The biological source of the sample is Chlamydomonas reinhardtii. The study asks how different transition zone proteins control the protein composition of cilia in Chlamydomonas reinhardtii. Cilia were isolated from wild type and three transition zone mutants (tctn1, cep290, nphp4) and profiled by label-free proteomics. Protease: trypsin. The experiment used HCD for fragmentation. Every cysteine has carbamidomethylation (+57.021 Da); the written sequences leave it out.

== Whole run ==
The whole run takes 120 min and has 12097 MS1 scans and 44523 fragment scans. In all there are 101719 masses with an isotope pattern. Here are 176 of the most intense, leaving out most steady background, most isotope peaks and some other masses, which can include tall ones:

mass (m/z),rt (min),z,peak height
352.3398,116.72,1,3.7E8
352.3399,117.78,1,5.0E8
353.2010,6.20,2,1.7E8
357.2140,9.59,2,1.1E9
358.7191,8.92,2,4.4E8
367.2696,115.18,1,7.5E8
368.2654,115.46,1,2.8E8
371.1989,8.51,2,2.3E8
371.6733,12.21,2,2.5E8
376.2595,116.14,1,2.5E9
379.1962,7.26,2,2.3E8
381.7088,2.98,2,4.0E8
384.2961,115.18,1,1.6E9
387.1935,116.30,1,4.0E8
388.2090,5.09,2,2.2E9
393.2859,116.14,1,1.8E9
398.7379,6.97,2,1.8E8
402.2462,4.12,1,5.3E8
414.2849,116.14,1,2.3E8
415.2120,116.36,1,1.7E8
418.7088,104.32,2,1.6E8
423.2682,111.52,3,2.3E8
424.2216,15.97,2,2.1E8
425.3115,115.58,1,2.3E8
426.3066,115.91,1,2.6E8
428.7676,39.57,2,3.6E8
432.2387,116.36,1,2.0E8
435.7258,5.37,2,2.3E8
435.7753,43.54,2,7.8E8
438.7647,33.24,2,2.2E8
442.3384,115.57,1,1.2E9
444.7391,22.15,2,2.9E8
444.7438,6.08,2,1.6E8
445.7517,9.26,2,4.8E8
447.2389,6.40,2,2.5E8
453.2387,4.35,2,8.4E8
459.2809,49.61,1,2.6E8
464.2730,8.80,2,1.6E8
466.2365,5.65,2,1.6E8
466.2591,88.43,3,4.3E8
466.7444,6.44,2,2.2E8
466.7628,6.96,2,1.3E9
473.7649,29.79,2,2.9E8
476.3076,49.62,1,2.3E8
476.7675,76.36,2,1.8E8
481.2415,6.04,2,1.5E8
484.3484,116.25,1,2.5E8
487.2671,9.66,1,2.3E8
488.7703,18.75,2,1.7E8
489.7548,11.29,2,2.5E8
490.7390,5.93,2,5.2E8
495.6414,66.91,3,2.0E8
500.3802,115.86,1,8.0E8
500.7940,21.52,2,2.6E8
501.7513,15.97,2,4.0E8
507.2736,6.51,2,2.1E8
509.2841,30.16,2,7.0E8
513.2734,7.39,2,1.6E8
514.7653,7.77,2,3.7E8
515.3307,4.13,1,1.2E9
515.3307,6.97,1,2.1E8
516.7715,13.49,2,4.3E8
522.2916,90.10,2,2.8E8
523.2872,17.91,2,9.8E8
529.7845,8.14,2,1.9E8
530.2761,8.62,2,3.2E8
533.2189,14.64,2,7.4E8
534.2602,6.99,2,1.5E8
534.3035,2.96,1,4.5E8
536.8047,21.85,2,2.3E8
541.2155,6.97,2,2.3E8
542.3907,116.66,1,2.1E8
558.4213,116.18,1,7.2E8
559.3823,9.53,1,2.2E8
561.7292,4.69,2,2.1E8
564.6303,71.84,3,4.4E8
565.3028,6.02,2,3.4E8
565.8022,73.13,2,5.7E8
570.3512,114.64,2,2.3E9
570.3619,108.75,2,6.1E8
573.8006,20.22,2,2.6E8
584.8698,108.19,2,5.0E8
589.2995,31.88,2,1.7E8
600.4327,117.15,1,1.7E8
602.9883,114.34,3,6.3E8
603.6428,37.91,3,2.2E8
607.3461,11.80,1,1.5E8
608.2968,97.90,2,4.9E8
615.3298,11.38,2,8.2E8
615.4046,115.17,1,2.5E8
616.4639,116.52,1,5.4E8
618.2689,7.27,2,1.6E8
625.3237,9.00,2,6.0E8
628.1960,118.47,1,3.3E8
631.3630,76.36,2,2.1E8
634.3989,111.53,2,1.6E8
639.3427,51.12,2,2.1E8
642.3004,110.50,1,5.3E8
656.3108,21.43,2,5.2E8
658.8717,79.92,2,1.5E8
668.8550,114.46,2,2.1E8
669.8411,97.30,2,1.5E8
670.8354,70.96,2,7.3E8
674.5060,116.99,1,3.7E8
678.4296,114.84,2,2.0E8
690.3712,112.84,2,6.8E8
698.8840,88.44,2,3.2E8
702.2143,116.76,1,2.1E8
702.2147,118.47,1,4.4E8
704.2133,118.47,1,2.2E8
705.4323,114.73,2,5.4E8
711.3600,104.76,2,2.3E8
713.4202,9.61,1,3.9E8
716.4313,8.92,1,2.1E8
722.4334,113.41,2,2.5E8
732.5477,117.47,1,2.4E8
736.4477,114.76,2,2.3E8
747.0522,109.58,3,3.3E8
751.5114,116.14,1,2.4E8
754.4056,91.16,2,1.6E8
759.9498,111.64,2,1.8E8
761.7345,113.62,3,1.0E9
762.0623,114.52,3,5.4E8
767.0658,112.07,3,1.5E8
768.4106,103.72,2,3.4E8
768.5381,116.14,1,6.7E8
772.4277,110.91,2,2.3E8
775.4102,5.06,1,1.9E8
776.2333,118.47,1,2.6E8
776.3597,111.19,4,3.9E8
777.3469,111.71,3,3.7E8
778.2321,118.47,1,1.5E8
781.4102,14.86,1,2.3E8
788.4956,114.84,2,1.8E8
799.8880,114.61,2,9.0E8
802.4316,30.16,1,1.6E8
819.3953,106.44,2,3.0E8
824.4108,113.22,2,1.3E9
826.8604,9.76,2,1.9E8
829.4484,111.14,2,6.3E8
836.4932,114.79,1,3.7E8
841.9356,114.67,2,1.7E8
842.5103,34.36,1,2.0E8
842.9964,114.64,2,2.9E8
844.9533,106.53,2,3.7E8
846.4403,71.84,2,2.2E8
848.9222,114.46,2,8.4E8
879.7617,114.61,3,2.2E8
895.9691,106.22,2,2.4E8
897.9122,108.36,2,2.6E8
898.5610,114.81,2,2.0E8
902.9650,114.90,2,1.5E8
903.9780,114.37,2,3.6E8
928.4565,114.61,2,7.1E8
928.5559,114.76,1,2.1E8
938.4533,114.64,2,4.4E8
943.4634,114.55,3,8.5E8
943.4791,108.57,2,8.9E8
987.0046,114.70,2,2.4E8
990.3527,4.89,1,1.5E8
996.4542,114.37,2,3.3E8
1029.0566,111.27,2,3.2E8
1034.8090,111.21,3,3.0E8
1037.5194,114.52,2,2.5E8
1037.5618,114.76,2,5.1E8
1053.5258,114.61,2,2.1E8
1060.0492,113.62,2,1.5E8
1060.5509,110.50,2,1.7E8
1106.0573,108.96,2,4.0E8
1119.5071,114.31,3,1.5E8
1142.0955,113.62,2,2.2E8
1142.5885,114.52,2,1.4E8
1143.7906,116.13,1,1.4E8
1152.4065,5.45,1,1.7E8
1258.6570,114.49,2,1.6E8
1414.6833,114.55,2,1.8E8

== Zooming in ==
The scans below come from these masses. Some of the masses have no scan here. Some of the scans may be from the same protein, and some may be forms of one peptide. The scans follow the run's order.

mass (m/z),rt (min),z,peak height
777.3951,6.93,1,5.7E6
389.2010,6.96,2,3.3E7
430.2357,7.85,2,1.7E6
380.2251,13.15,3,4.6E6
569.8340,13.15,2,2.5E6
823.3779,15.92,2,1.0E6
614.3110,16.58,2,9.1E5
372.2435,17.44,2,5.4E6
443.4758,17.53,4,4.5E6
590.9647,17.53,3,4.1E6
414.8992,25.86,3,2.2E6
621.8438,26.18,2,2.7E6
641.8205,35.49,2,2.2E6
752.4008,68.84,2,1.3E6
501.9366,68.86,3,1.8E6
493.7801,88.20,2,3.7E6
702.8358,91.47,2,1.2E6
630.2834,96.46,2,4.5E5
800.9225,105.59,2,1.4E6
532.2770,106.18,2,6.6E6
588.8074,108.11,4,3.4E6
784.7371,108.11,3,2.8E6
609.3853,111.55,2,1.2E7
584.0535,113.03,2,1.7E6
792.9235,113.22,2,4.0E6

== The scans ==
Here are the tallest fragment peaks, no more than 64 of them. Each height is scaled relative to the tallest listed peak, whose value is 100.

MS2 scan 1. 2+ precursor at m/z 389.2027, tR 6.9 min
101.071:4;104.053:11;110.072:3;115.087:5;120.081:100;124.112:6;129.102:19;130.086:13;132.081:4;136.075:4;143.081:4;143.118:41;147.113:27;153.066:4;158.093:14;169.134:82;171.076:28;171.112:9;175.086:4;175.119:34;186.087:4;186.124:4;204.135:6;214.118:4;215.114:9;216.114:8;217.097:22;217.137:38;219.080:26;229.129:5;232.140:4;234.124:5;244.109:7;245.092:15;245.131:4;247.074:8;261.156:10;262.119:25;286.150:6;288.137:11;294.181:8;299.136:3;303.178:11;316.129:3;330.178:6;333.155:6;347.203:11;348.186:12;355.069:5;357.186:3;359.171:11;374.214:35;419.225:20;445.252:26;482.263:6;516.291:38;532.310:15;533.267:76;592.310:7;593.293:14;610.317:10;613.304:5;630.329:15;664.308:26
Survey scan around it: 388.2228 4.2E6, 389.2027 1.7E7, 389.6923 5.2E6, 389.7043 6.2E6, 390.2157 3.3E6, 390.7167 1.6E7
ID: FNAAAAGR, good
From: Superoxide dismutase [Mn], mitochondrial (SODA, Q42684)
Peak identities: {"120.081": "Imm-F", "158.093": "y1-NH3", "175.119": "y1", "214.118": "internal-AAA", "215.114": "y2-NH3", "232.140": "y2", "234.124": "a2", "244.109": "b2-H2O", "245.092": "b2-NH3", "262.119": "b2", "286.150": "y3-NH3", "303.178": "y3", "316.129": "b3-NH3", "333.155": "b3", "357.186": "y4-NH3", "374.214": "y4", "445.252": "y5", "516.291": "y6", "613.304": "y7-NH3", "630.329": "y7"}

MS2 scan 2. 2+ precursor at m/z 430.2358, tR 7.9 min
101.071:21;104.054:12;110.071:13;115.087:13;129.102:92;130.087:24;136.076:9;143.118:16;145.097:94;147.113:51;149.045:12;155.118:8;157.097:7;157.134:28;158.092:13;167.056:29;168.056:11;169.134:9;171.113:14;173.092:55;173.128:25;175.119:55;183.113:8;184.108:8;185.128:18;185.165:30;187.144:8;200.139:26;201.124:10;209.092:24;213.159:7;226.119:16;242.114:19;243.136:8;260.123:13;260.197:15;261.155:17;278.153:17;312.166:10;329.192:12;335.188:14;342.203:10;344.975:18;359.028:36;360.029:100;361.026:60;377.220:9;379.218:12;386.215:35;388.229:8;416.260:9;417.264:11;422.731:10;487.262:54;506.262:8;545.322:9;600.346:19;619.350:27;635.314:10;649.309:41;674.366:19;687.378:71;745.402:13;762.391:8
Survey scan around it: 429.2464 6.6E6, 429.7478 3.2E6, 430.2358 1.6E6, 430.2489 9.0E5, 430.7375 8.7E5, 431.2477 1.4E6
ID: TASLTGPGR, firm
From: Uncharacterized protein (CHLRE_13g567363v5, A0A2K3CZD8)
Peak identities: {"145.097": "a2", "158.092": "y1-NH3", "173.092": "b2", "175.119": "y1", "242.114": "b3-H2O", "260.123": "b3", "312.166": "y3-NH3", "329.192": "y3", "335.188": "y7-H2O(2+)", "386.215": "y4", "487.262": "y5", "600.346": "y6", "687.378": "y7"}

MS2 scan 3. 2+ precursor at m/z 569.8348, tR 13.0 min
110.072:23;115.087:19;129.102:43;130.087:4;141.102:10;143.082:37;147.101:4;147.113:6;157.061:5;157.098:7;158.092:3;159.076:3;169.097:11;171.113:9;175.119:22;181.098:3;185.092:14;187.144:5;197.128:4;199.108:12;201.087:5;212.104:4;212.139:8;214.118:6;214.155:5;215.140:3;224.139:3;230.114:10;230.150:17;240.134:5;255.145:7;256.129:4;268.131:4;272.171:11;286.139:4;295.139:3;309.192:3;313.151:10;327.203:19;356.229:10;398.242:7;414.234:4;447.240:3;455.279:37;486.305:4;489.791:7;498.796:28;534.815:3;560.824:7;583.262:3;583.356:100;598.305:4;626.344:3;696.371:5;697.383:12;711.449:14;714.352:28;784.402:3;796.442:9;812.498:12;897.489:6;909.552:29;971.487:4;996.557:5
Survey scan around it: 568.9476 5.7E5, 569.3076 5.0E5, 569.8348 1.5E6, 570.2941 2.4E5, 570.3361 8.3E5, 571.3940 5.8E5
ID: AASPTKPTLPR, firm
From: Uncharacterized protein (CHLRE_13g567363v5, A0A2K3CZD8)
Peak identities: {"115.087": "a2", "143.082": "b2", "157.098": "internal-SP-CO", "158.092": "y1-NH3", "159.076": "internal-AS", "171.113": "internal-PT-CO", "175.119": "y1", "181.098": "internal-PT-H2O", "185.092": "internal-SP", "187.144": "internal-TL-CO", "197.128": "internal-TL-H2O", "199.108": "internal-PT", "212.104": "b3-H2O", "212.139": "internal-TK-H2O", "215.140": "internal-TL", "230.114": "b3", "230.150": "internal-TK", "255.145": "y2-NH3", "256.129": "internal-ASP", "268.131": "internal-SPT-H2O", "272.171": "y2", "286.139": "internal-SPT", "309.192": "internal-PTK-H2O", "327.203": "internal-PTK", "356.229": "y6(2+)", "398.242": "y7-NH3(2+)", "414.234": "internal-SPTK", "455.279": "y8(2+)", "486.305": "y4", "489.791": "y9-H2O(2+)", "498.796": "y9(2+)", "560.824": "precursor-H2O(2+)", "583.356": "y5", "711.449": "y6", "812.498": "y7", "909.552": "y8"}

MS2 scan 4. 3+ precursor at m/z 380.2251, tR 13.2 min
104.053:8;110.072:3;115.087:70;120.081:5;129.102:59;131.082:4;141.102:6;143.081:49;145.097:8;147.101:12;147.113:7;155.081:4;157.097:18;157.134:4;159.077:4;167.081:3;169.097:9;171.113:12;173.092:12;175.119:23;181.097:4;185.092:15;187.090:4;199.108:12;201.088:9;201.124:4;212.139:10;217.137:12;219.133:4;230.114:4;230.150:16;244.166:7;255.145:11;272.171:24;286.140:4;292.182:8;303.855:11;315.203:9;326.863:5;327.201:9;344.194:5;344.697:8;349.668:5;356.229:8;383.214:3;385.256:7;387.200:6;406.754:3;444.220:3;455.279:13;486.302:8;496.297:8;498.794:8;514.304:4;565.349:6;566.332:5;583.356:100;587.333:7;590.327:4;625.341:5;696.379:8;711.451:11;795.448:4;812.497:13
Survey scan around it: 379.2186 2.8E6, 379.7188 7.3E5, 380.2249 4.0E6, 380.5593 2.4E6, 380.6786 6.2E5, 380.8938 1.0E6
The same neutral mass as scan 3, at another charge and at about the same time. Shared peaks include that scan's y2, y4, y5, y6, y6(2+), y7, y8(2+) and y9(2+).
ID: AASPTKPTLPR, firm
From: Uncharacterized protein (CHLRE_13g567363v5, A0A2K3CZD8)
Peak identities: {"115.087": "a2", "131.082": "internal-AS-CO", "143.081": "b2", "157.097": "internal-SP-CO", "159.077": "internal-AS", "167.081": "internal-SP-H2O", "171.113": "internal-PT-CO", "175.119": "y1", "181.097": "internal-PT-H2O", "185.092": "internal-SP", "199.108": "internal-PT", "212.139": "internal-TK-H2O", "230.114": "b3", "230.150": "internal-TK", "255.145": "y2-NH3", "272.171": "y2", "286.140": "internal-SPT", "292.182": "y5(2+)", "303.855": "y8(3+)", "327.201": "internal-PTK", "356.229": "y6(2+)", "385.256": "y3", "406.754": "y7(2+)", "455.279": "y8(2+)", "486.302": "y4", "498.794": "y9(2+)", "565.349": "y5-H2O", "566.332": "y5-NH3", "583.356": "y5", "711.451": "y6", "812.497": "y7"}

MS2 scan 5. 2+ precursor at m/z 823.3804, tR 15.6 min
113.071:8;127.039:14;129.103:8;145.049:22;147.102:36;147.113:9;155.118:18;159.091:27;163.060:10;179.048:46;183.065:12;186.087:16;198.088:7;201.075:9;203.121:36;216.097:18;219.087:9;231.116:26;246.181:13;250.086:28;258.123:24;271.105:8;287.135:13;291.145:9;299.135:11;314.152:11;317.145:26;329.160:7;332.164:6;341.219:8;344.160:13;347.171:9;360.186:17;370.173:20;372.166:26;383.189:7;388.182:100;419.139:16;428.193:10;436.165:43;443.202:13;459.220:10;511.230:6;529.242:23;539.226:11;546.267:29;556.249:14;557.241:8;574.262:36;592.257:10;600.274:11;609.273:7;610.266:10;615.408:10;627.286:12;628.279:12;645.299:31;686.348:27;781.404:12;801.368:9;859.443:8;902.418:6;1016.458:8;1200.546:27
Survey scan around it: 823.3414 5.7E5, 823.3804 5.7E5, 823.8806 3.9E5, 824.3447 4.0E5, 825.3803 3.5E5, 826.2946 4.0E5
ID: VMTNPSNTN(+0.98)GPNGDVK, firm
From: Superoxide dismutase [Mn], mitochondrial (SODA, Q42684)
Peak identities: {"129.103": "y1-H2O", "147.113": "y1", "203.121": "a2", "231.116": "b2", "246.181": "y2", "314.152": "b3-H2O", "332.164": "b3", "428.193": "b4-H2O", "443.202": "y9-NH3(2+)", "592.257": "y12-NH3(2+)", "686.348": "y7", "801.368": "y8", "902.418": "y9", "1016.458": "y10", "1200.546": "y12"}

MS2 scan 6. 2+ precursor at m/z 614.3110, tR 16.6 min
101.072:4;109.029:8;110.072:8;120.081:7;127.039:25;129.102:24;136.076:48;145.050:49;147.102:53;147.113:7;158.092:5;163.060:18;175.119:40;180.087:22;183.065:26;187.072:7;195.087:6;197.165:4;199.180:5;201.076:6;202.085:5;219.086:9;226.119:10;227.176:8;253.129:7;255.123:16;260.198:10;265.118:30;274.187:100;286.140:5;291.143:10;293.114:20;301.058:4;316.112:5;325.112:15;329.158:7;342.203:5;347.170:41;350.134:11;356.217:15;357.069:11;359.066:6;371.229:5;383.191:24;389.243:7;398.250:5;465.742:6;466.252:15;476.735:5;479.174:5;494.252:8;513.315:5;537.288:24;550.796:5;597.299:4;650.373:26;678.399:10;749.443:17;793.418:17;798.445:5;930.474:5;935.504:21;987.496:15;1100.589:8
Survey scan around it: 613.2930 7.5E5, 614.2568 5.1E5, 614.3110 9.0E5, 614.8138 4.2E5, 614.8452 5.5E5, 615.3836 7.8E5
ID: YEGEVLAGRPH, firm
From: Uncharacterized protein (CHLRE_13g567363v5, A0A2K3CZD8)
Peak identities: {"110.072": "Imm-H", "136.076": "Imm-Y", "253.129": "y2", "265.118": "a2", "286.140": "internal-GEV", "293.114": "b2", "316.112": "internal-EGE", "342.203": "internal-EVL", "350.134": "b3", "398.250": "internal-LAGR", "466.252": "y4", "479.174": "b4", "537.288": "y5", "650.373": "y6", "749.443": "y7", "935.504": "y9"}

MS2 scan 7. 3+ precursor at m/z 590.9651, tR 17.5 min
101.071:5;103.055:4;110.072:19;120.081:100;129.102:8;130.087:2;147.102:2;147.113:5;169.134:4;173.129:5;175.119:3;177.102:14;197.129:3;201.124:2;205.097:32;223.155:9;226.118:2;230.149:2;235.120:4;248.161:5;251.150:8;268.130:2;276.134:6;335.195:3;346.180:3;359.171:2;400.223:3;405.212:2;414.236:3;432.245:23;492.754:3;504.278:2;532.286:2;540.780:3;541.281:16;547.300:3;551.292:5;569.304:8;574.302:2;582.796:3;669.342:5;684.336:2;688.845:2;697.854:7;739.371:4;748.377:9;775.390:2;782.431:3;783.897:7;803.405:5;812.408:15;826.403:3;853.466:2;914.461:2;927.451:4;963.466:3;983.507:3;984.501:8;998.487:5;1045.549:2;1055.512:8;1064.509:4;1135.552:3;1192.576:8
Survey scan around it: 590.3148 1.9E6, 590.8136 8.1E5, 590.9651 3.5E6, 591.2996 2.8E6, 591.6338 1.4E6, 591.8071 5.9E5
ID: FGATSERPQIDHPSTK, firm
From: Uncharacterized protein (CHLRE_13g567363v5, A0A2K3CZD8)
Peak identities: {"101.071": "Imm-Q", "110.072": "Imm-H", "120.081": "Imm-F", "129.102": "y1-H2O", "130.087": "y1-NH3", "147.113": "y1", "177.102": "a2", "205.097": "b2", "226.118": "internal-PQ", "230.149": "y2-H2O", "235.120": "internal-HP", "248.161": "y2", "276.134": "b3", "335.195": "y3", "359.171": "b4-H2O", "414.236": "y4-H2O", "432.245": "y4", "551.292": "y5-H2O", "569.304": "y5", "684.336": "y6", "688.845": "y12-H2O(2+)", "697.854": "y12(2+)", "739.371": "y13-H2O(2+)", "748.377": "y13(2+)", "775.390": "y14-NH3(2+)", "783.897": "y14(2+)", "803.405": "y15-H2O(2+)", "812.408": "y15(2+)"}

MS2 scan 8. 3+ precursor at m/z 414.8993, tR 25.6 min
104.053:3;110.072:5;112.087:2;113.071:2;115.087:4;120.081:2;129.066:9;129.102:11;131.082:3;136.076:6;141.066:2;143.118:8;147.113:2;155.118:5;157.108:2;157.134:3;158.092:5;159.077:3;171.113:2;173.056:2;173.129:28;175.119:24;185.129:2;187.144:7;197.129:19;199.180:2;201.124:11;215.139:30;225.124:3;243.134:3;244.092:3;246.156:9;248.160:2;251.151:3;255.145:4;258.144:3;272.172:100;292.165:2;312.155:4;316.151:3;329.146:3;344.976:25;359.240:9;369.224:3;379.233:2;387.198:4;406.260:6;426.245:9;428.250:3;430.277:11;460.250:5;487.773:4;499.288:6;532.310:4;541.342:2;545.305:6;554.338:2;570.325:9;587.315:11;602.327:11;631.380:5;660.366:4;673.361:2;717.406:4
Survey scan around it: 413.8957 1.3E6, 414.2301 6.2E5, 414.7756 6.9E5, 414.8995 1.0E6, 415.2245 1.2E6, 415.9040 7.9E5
ID: KLDAAAAGDAIAR, firm
From: Uncharacterized protein (CHLRE_13g567363v5, A0A2K3CZD8)
Peak identities: {"112.087": "Imm-R-NH3", "157.108": "y1-H2O", "158.092": "y1-NH3", "175.119": "y1", "246.156": "y2", "359.240": "y3", "428.250": "b4", "430.277": "y4", "499.288": "b5", "545.305": "y5", "570.325": "b6", "602.327": "y6", "673.361": "y7"}

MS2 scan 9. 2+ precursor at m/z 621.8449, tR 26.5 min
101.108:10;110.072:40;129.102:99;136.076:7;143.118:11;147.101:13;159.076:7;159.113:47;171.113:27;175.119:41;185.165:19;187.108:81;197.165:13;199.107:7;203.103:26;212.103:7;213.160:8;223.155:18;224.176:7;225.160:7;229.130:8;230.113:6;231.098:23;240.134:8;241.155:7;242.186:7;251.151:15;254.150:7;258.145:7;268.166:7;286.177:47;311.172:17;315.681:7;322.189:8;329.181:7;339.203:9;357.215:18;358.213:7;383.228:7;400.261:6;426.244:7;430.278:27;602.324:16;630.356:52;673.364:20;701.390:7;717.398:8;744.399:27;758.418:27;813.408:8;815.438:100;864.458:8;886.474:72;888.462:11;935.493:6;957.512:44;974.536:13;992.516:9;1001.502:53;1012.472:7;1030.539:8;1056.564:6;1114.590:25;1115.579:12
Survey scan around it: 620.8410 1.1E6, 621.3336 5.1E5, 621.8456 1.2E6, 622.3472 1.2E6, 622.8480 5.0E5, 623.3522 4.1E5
Same neutral mass as scan 8, in a different charge state. The peaks in common include scan 8's y1, y4, y6 and y7.
ID: KLDAAAAGDAIAR, firm
From: Uncharacterized protein (CHLRE_13g567363v5, A0A2K3CZD8)
Peak identities: {"101.108": "a1", "175.119": "y1", "224.176": "b2-H2O", "225.160": "b2-NH3", "229.130": "y2-NH3", "242.186": "b2", "339.203": "b3-H2O", "357.215": "b3", "430.278": "y4", "602.324": "y6", "673.364": "y7", "744.399": "y8", "813.408": "b9", "815.438": "y9", "886.474": "y10", "1001.502": "y11", "1114.590": "y12"}

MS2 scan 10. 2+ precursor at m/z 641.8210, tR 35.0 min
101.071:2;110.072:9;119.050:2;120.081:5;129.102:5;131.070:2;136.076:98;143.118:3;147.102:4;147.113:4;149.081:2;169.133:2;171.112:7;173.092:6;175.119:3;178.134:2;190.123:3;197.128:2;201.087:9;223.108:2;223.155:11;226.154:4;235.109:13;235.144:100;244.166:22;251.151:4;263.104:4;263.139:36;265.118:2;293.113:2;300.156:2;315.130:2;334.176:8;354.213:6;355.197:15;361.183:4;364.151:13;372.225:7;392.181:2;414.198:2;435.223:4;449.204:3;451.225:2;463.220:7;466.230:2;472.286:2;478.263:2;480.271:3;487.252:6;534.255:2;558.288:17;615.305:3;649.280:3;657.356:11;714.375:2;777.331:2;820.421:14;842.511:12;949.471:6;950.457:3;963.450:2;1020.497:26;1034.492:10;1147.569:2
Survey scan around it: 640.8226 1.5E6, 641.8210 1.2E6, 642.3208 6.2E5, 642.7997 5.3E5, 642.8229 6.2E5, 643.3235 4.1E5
ID: YVAEYVADQPK, firm
From: Uncharacterized protein (CHLRE_13g567363v5, A0A2K3CZD8)
Peak identities: {"101.071": "Imm-Q", "129.102": "y1-H2O", "136.076": "Imm-Y", "143.118": "internal-VA-CO", "147.113": "y1", "171.112": "internal-VA", "173.092": "internal-AE-CO", "201.087": "internal-AE", "226.154": "y2-H2O", "235.144": "a2", "244.166": "y2", "263.139": "b2", "265.118": "internal-EY-CO", "293.113": "internal-EY", "300.156": "internal-VAE", "315.130": "internal-ADQ", "334.176": "b3", "354.213": "y3-H2O", "355.197": "y3-NH3", "364.151": "internal-AEY", "372.225": "y3", "392.181": "internal-EYV", "414.198": "internal-VADQ", "435.223": "a4", "449.204": "internal-YVAD", "463.220": "b4", "466.230": "y8-H2O(2+)", "487.252": "y4", "558.288": "y5", "657.356": "y6", "820.421": "y7", "949.471": "y8", "1020.497": "y9"}

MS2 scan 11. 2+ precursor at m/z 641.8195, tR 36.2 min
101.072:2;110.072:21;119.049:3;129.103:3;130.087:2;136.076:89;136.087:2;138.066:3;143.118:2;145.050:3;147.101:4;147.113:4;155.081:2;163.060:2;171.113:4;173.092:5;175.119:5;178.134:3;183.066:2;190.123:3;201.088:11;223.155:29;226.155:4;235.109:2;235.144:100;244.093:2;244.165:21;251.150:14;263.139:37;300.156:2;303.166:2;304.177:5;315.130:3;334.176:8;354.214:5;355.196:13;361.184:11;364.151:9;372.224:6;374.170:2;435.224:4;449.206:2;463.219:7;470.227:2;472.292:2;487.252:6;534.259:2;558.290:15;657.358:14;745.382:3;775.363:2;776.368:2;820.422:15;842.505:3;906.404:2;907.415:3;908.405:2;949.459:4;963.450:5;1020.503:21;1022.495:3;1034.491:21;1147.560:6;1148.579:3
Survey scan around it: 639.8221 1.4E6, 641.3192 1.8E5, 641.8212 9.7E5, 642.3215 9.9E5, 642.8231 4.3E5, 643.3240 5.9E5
The same precursor as scan 10. The peaks in common include that scan's y2, y3, y4, y5, y6, y7, y8 and y9.
ID: YVAEYVADQPK, firm
From: Uncharacterized protein (CHLRE_13g567363v5, A0A2K3CZD8)
Peak identities: {"101.072": "Imm-Q", "129.103": "y1-H2O", "130.087": "y1-NH3", "136.076": "Imm-Y", "143.118": "internal-VA-CO", "147.113": "y1", "171.113": "internal-VA", "173.092": "internal-AE-CO", "201.088": "internal-AE", "226.155": "y2-H2O", "235.144": "a2", "244.093": "internal-DQ", "244.165": "y2", "263.139": "b2", "300.156": "internal-VAE", "315.130": "internal-ADQ", "334.176": "b3", "354.214": "y3-H2O", "355.196": "y3-NH3", "364.151": "internal-AEY", "372.224": "y3", "435.224": "a4", "449.206": "internal-YVAD", "463.219": "b4", "470.227": "y4-NH3", "487.252": "y4", "558.290": "y5", "657.358": "y6", "820.422": "y7", "949.459": "y8", "1020.503": "y9"}

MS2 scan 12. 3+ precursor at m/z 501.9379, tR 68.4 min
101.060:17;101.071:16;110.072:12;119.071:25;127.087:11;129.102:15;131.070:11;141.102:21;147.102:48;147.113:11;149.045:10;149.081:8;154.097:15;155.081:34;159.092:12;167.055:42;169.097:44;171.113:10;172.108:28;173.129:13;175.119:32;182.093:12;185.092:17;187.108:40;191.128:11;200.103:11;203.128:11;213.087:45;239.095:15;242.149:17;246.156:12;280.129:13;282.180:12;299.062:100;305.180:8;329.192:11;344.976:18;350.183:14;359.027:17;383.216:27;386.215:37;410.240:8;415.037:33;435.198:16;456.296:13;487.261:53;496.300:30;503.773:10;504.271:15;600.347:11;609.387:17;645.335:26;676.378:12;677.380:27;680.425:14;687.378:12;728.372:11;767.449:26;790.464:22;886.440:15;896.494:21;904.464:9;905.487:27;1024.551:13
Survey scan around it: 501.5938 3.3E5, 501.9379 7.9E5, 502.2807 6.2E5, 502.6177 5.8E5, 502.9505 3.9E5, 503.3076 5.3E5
Relative to scan 2, the neutral mass is about 644.33 Da heavier. Recurring here: scan 2's y1, y3, y4, y5, y6 and y7.
ID: DRYPLTASLTGPGR, firm
From: Uncharacterized protein (CHLRE_13g567363v5, A0A2K3CZD8)
Peak identities: {"175.119": "y1", "329.192": "y3", "386.215": "y4", "435.198": "b3", "487.261": "y5", "600.347": "y6", "645.335": "b5", "687.378": "y7", "728.372": "b6-H2O", "886.440": "b8-H2O"}

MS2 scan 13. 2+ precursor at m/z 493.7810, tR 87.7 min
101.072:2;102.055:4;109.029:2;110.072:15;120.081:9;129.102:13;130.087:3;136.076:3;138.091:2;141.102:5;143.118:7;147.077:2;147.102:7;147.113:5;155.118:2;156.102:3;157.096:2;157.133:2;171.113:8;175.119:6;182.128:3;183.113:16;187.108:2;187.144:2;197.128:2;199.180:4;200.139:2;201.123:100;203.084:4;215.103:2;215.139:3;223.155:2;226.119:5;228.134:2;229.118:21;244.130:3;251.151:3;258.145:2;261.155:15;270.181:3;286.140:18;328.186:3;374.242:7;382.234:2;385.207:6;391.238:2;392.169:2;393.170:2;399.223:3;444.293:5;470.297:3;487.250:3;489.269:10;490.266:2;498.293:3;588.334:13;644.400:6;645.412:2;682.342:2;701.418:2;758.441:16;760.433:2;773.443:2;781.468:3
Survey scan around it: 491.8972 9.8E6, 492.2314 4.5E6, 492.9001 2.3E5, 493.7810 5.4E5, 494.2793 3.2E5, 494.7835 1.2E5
ID: DLGLVDLNK, firm
From: Superoxide dismutase [Mn], mitochondrial (SODA, Q42684)
Peak identities: {"129.102": "y1-H2O", "130.087": "y1-NH3", "143.118": "internal-LG-CO", "147.113": "y1", "171.113": "internal-LG", "187.108": "internal-VD-CO", "200.139": "internal-LN-CO", "201.123": "a2", "215.103": "internal-VD", "228.134": "internal-LN", "229.118": "b2", "244.130": "y2-NH3", "258.145": "a3", "261.155": "y2", "270.181": "internal-GLV", "286.140": "b3", "328.186": "internal-LVD", "374.242": "y3", "385.207": "internal-GLVD", "399.223": "b4", "470.297": "a5", "489.269": "y4", "498.293": "b5", "588.334": "y5", "701.418": "y6", "758.441": "y7"}

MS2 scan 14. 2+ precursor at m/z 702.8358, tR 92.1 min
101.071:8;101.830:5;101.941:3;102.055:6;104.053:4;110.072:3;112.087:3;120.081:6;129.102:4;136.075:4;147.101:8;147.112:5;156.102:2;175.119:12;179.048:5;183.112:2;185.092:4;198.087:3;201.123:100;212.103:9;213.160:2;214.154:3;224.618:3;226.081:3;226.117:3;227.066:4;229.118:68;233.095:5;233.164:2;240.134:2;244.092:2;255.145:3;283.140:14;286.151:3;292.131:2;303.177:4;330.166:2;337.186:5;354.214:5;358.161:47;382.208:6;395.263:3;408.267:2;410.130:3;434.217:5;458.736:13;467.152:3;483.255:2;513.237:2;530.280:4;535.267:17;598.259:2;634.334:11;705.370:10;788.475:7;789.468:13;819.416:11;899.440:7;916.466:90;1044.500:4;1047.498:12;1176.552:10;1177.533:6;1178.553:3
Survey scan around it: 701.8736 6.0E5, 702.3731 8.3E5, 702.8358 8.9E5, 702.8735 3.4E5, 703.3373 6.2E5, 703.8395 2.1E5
ID: DIEMPNAVTMQR, firm
From: Uncharacterized protein (CHLRE_13g567363v5, A0A2K3CZD8)
Peak identities: {"101.071": "Imm-Q", "102.055": "Imm-E", "104.053": "Imm-M", "112.087": "Imm-R-NH3", "175.119": "y1", "201.123": "a2", "212.103": "internal-PN", "229.118": "b2", "233.095": "internal-TM", "283.140": "internal-PNA", "286.151": "y2-NH3", "303.177": "y2", "330.166": "a3", "358.161": "b3", "382.208": "internal-PNAV", "434.217": "y3", "458.736": "y8(2+)", "483.255": "internal-PNAVT", "535.267": "y4", "634.334": "y5", "705.370": "y6", "819.416": "y7", "899.440": "y8-NH3", "916.466": "y8", "1047.498": "y9", "1176.552": "y10"}

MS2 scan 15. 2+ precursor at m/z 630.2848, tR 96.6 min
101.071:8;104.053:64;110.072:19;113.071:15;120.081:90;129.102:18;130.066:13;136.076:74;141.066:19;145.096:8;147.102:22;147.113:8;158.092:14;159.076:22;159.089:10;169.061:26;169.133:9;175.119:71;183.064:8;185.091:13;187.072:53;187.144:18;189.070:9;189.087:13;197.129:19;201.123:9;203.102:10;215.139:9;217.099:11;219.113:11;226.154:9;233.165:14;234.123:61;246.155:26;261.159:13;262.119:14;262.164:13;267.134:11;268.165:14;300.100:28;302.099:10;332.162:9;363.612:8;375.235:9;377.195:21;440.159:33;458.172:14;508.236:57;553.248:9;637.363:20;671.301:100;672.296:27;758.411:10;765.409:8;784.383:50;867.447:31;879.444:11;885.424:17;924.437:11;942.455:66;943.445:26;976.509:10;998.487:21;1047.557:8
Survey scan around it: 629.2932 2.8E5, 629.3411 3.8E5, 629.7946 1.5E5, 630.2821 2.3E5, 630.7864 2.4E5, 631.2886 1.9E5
ID: EGMGTLYMMAR, firm
From: Uncharacterized protein (CHLRE_13g567363v5, A0A2K3CZD8)
Peak identities: {"104.053": "Imm-M", "136.076": "Imm-Y", "158.092": "y1-NH3", "159.076": "a2", "169.061": "b2-H2O", "175.119": "y1", "187.072": "b2", "187.144": "internal-TL-CO", "189.070": "internal-GM", "197.129": "internal-TL-H2O", "215.139": "internal-TL", "246.155": "y2", "300.100": "b3-H2O", "377.195": "y3", "458.172": "b5-H2O", "508.236": "y4", "671.301": "y5", "784.383": "y6", "885.424": "y7", "924.437": "y8-H2O", "942.455": "y8"}

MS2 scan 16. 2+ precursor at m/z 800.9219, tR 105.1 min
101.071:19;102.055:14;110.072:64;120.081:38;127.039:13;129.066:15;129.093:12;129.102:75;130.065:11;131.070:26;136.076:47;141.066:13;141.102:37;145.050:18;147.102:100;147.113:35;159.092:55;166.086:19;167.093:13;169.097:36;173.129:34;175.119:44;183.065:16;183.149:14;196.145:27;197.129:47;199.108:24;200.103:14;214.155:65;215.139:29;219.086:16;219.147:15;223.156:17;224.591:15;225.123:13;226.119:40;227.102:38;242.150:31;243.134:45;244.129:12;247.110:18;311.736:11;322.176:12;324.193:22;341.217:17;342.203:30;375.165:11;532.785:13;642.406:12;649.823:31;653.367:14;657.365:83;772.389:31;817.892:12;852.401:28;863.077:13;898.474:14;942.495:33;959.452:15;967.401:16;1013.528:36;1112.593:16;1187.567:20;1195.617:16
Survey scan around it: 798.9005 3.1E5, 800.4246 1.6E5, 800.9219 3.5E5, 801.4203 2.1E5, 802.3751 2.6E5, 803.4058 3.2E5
ID: ELVVM(+15.99)AGLDPAAAATR, good
From: Uncharacterized protein (CHLRE_13g567363v5, A0A2K3CZD8)
Peak identities: {"102.055": "a1", "175.119": "y1", "215.139": "a2", "225.123": "b2-H2O", "226.119": "internal-AAT-H2O", "242.150": "internal-AGL", "243.134": "b2", "244.129": "internal-AAT", "324.193": "b3-H2O", "342.203": "b3", "375.165": "internal-VM(+15.99)AG", "657.365": "y7", "772.389": "y8", "942.495": "y10", "1013.528": "y11"}

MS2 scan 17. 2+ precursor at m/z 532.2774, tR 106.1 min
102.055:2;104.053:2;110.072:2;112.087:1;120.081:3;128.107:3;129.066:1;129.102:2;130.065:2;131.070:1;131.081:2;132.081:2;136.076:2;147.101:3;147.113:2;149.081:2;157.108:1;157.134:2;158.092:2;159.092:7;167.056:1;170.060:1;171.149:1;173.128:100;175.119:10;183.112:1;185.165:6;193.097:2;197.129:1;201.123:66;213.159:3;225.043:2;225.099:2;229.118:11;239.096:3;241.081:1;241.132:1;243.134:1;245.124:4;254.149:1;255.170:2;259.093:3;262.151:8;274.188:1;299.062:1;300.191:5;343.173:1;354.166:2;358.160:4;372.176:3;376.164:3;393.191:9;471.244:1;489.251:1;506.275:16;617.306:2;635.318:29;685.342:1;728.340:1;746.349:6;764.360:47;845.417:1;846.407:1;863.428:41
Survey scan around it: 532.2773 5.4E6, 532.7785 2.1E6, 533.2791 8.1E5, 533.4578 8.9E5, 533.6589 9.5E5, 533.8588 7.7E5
ID: SLVEELMSR, firm
From: Uncharacterized protein (CHLRE_13g567363v5, A0A2K3CZD8)
Peak identities: {"102.055": "Imm-E", "104.053": "Imm-M", "112.087": "Imm-R-NH3", "157.108": "y1-H2O", "158.092": "y1-NH3", "173.128": "a2", "175.119": "y1", "183.112": "b2-H2O", "185.165": "internal-LV-CO", "201.123": "b2", "213.159": "internal-LV", "229.118": "internal-VE", "241.081": "internal-EE-H2O", "243.134": "internal-EL", "245.124": "y2-NH3", "259.093": "internal-EE", "262.151": "y2", "300.191": "b3", "354.166": "internal-EEL-H2O", "358.160": "internal-VEE", "372.176": "internal-EEL", "376.164": "y3-NH3", "393.191": "y3", "471.244": "internal-LVEE", "489.251": "y4-NH3", "506.275": "y4", "617.306": "y5-H2O", "635.318": "y5", "746.349": "y6-H2O", "764.360": "y6", "845.417": "y7-H2O", "846.407": "y7-NH3", "863.428": "y7"}

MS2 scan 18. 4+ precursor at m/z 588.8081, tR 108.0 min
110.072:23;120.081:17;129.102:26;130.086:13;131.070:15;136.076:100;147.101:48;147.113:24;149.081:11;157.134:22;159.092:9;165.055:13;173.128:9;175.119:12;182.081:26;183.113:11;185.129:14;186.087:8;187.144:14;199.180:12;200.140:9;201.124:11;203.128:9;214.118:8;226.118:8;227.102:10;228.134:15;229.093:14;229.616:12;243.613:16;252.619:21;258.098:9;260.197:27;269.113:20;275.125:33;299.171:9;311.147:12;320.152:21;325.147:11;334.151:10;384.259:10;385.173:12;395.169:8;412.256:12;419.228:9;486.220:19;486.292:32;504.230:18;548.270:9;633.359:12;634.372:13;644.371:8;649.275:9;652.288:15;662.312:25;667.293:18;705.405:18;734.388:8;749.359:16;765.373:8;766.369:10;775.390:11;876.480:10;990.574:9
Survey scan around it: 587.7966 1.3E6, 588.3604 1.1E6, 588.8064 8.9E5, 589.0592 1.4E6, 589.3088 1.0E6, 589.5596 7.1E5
ID: HHQTYVNNLNAALDKFPELK, good
From: Superoxide dismutase [Mn], mitochondrial (SODA, Q42684)
Peak identities: {"110.072": "Imm-H", "120.081": "Imm-F", "129.102": "y1-H2O", "130.086": "y1-NH3", "136.076": "Imm-Y", "147.113": "y1", "157.134": "internal-AL-CO", "185.129": "internal-AL", "186.087": "internal-NA", "200.140": "internal-NL-CO", "214.118": "internal-VN", "227.102": "internal-PE", "228.134": "internal-NL", "229.093": "internal-NN", "243.613": "b4-H2O(2+)", "252.619": "b4(2+)", "260.197": "y2", "275.125": "b2", "299.171": "internal-LNA", "325.147": "b5-H2O(2+)", "334.151": "b5(2+)", "385.173": "b3-H2O", "486.220": "b4-H2O", "486.292": "y4", "504.230": "b4", "633.359": "y5", "667.293": "b5", "766.369": "b6", "876.480": "y7"}

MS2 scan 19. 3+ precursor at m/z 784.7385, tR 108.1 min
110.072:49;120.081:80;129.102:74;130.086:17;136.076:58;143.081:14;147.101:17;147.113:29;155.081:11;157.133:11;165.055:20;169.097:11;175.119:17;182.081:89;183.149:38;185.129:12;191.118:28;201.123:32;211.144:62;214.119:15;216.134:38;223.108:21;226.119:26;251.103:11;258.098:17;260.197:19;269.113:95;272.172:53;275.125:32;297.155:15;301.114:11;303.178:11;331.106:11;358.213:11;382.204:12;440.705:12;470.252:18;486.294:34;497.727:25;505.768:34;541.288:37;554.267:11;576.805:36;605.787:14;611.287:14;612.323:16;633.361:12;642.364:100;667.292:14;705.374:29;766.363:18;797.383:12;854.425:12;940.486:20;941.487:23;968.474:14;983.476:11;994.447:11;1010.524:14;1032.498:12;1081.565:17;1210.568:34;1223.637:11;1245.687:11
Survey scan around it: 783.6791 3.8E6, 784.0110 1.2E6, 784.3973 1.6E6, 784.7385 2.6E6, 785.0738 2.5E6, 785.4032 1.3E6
Same neutral mass as scan 18, at another charge and at about the same time. Shared peaks include that scan's b2, b5, b6, y1, y2, y4 and y5.
ID: HHQTYVNNLNAALDKFPELK, good
From: Superoxide dismutase [Mn], mitochondrial (SODA, Q42684)
Peak identities: {"110.072": "Imm-H", "120.081": "Imm-F", "129.102": "y1-H2O", "130.086": "y1-NH3", "136.076": "Imm-Y", "147.113": "y1", "260.197": "y2", "275.125": "b2", "440.705": "b7(2+)", "486.294": "y4", "497.727": "b8(2+)", "554.267": "b9(2+)", "611.287": "b10(2+)", "633.361": "y5", "667.292": "b5", "766.363": "b6", "994.447": "b8", "1245.687": "y11"}

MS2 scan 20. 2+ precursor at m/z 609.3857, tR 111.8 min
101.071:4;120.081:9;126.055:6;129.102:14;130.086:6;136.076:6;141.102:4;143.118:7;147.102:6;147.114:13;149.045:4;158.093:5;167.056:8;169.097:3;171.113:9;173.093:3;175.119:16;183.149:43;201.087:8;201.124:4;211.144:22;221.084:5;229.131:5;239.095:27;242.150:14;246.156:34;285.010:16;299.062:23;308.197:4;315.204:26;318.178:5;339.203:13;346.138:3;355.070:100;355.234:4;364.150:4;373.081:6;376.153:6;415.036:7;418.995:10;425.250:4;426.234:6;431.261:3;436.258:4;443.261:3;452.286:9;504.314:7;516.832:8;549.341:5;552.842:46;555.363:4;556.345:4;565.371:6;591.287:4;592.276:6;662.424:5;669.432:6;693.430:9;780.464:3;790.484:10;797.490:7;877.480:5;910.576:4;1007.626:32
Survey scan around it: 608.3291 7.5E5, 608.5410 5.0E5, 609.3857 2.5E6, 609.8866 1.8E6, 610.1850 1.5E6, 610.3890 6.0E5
ID: LPPLQLLQPAK, firm
From: Uncharacterized protein (CHLRE_13g567363v5, A0A2K3CZD8)
Peak identities: {"101.071": "Imm-Q", "129.102": "y1-H2O", "130.086": "y1-NH3", "147.114": "y1", "183.149": "a2", "201.124": "y2-NH3", "211.144": "b2", "308.197": "b3", "315.204": "y3", "339.203": "internal-PLQ", "355.234": "internal-LQL", "425.250": "y4-H2O", "426.234": "y4-NH3", "436.258": "internal-PPLQ", "443.261": "y4", "452.286": "internal-PLQL", "504.314": "y9(2+)", "549.341": "b5", "552.842": "y10(2+)", "556.345": "y5", "565.371": "internal-PLQLL", "662.424": "b6", "669.432": "y6", "693.430": "internal-PLQLLQ", "780.464": "y7-NH3", "797.490": "y7", "910.576": "y8", "1007.626": "y9"}

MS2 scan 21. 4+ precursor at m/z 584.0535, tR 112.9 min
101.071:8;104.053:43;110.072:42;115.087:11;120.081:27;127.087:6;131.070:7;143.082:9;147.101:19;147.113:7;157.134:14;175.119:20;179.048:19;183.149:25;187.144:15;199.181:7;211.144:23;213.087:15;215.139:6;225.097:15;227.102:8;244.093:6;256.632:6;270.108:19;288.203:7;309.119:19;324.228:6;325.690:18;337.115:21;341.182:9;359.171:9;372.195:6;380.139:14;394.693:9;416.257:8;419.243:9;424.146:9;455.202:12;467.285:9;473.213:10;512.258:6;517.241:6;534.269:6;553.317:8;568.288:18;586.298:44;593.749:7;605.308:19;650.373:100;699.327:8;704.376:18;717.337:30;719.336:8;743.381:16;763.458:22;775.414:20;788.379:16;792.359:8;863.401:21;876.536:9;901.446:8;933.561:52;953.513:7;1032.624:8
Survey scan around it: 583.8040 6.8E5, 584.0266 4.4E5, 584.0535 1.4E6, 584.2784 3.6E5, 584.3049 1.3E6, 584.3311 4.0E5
ID: HSFTLMAAGDGPDVGLLPHQLR isolated at M+1, firm
From: Uncharacterized protein (CHLRE_13g567363v5, A0A2K3CZD8)
Peak identities: {"101.071": "Imm-Q", "104.053": "Imm-M", "110.072": "Imm-H", "115.087": "internal-AA-CO", "120.081": "Imm-F", "143.082": "internal-AA", "175.119": "y1", "183.149": "internal-LP-CO", "187.144": "internal-TL-CO", "211.144": "internal-LP", "213.087": "internal-PD", "215.139": "internal-TL", "225.097": "b2", "244.093": "internal-AGD", "270.108": "internal-DGP", "288.203": "y2", "324.228": "internal-LLP", "325.690": "y5(2+)", "359.171": "b6(2+)", "394.693": "b7(2+)", "416.257": "y3", "455.202": "b4-H2O", "467.285": "y8(2+)", "473.213": "b4", "553.317": "y4", "568.288": "b5-H2O", "586.298": "b5", "650.373": "y5", "699.327": "b6-H2O", "717.337": "b6", "763.458": "y6", "788.379": "b7", "876.536": "y7", "933.561": "y8", "1032.624": "y9"}

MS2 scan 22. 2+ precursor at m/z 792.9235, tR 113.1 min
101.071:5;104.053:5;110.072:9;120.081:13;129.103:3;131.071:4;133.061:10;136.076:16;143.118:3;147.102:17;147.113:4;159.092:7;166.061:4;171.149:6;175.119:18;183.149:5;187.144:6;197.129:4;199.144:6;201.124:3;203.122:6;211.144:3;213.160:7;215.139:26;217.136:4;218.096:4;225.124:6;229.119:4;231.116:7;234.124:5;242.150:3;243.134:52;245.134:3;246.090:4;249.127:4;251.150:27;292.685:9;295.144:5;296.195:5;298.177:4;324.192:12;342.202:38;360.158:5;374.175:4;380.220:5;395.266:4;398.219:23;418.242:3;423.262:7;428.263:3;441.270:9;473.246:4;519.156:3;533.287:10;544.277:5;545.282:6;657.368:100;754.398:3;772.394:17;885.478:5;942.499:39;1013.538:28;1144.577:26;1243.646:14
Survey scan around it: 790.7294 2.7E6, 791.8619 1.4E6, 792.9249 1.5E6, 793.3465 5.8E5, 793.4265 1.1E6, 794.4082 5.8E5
Compared with scan 16, the neutral mass is about 16.00 Da lighter. Recurring here: that scan's b2, b3, y1, y7, y8, y10 and y11.
ID: ELVVMAGLDPAAAATR, firm
From: Uncharacterized protein (CHLRE_13g567363v5, A0A2K3CZD8)
Peak identities: {"104.053": "Imm-M", "171.149": "internal-VV-CO", "175.119": "y1", "199.144": "internal-VV", "201.124": "internal-LD-CO", "203.122": "internal-VM-CO", "213.160": "internal-LV", "215.139": "a2", "225.124": "b2-H2O", "229.119": "internal-LD", "231.116": "internal-VM", "242.150": "internal-AGL", "243.134": "b2", "324.192": "b3-H2O", "342.202": "b3", "418.242": "y4", "423.262": "b4-H2O", "441.270": "b4", "657.368": "y7", "772.394": "y8", "885.478": "y9", "942.499": "y10", "1013.538": "y11", "1144.577": "y12", "1243.646": "y13"}

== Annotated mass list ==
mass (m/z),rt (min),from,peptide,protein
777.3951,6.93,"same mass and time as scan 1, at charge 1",FNAAAAGR,SODA
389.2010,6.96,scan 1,FNAAAAGR,SODA
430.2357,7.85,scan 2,TASLTGPGR,Uncharacterized protein (A0A2K3CZD8)
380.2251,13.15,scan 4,AASPTKPTLPR,Uncharacterized protein (A0A2K3CZD8)
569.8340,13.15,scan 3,AASPTKPTLPR,Uncharacterized protein (A0A2K3CZD8)
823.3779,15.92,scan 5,VMTNPSNTN(+0.98)GPNGDVK,SODA
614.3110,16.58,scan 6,YEGEVLAGRPH,Uncharacterized protein (A0A2K3CZD8)
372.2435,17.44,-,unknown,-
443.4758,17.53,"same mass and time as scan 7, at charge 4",FGATSERPQIDHPSTK,Uncharacterized protein (A0A2K3CZD8)
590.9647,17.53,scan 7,FGATSERPQIDHPSTK,Uncharacterized protein (A0A2K3CZD8)
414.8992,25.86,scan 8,KLDAAAAGDAIAR,Uncharacterized protein (A0A2K3CZD8)
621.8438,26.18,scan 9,KLDAAAAGDAIAR,Uncharacterized protein (A0A2K3CZD8)
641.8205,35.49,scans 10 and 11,YVAEYVADQPK,Uncharacterized protein (A0A2K3CZD8)
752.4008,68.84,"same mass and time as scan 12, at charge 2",DRYPLTASLTGPGR,Uncharacterized protein (A0A2K3CZD8)
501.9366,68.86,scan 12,DRYPLTASLTGPGR,Uncharacterized protein (A0A2K3CZD8)
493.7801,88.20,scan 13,DLGLVDLNK,SODA
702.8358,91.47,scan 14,DIEMPNAVTMQR,Uncharacterized protein (A0A2K3CZD8)
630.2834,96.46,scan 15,EGMGTLYMMAR,Uncharacterized protein (A0A2K3CZD8)
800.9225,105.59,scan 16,ELVVM(+15.99)AGLDPAAAATR,Uncharacterized protein (A0A2K3CZD8)
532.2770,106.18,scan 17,SLVEELMSR,Uncharacterized protein (A0A2K3CZD8)
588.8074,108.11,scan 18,HHQTYVNNLNAALDKFPELK,SODA
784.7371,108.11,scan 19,HHQTYVNNLNAALDKFPELK,SODA
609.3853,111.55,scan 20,LPPLQLLQPAK,Uncharacterized protein (A0A2K3CZD8)
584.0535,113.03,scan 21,HSFTLMAAGDGPDVGLLPHQLR isolated at M+1,Uncharacterized protein (A0A2K3CZD8)
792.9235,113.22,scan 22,ELVVMAGLDPAAAATR,Uncharacterized protein (A0A2K3CZD8)

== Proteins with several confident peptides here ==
- Scans 1, 5, 13, 18 and 19: 4 peptides of Superoxide dismutase [Mn], mitochondrial (SODA, Q42684). These scans cover residues 31-59, 90-105 and 122-129 of its 218 residues.
- Scans 2, 3, 4, 6, 7, 8, 9, 10, 11, 12, 14, 15, 16, 17, 20, 21 and 22: 13 peptides of Uncharacterized protein (CHLRE_13g567363v5, A0A2K3CZD8). These scans cover residues 23-38, 41-63, 76-89, 104-114, 172-182, 186-196, 223-246 and 287-333 of its 490 residues.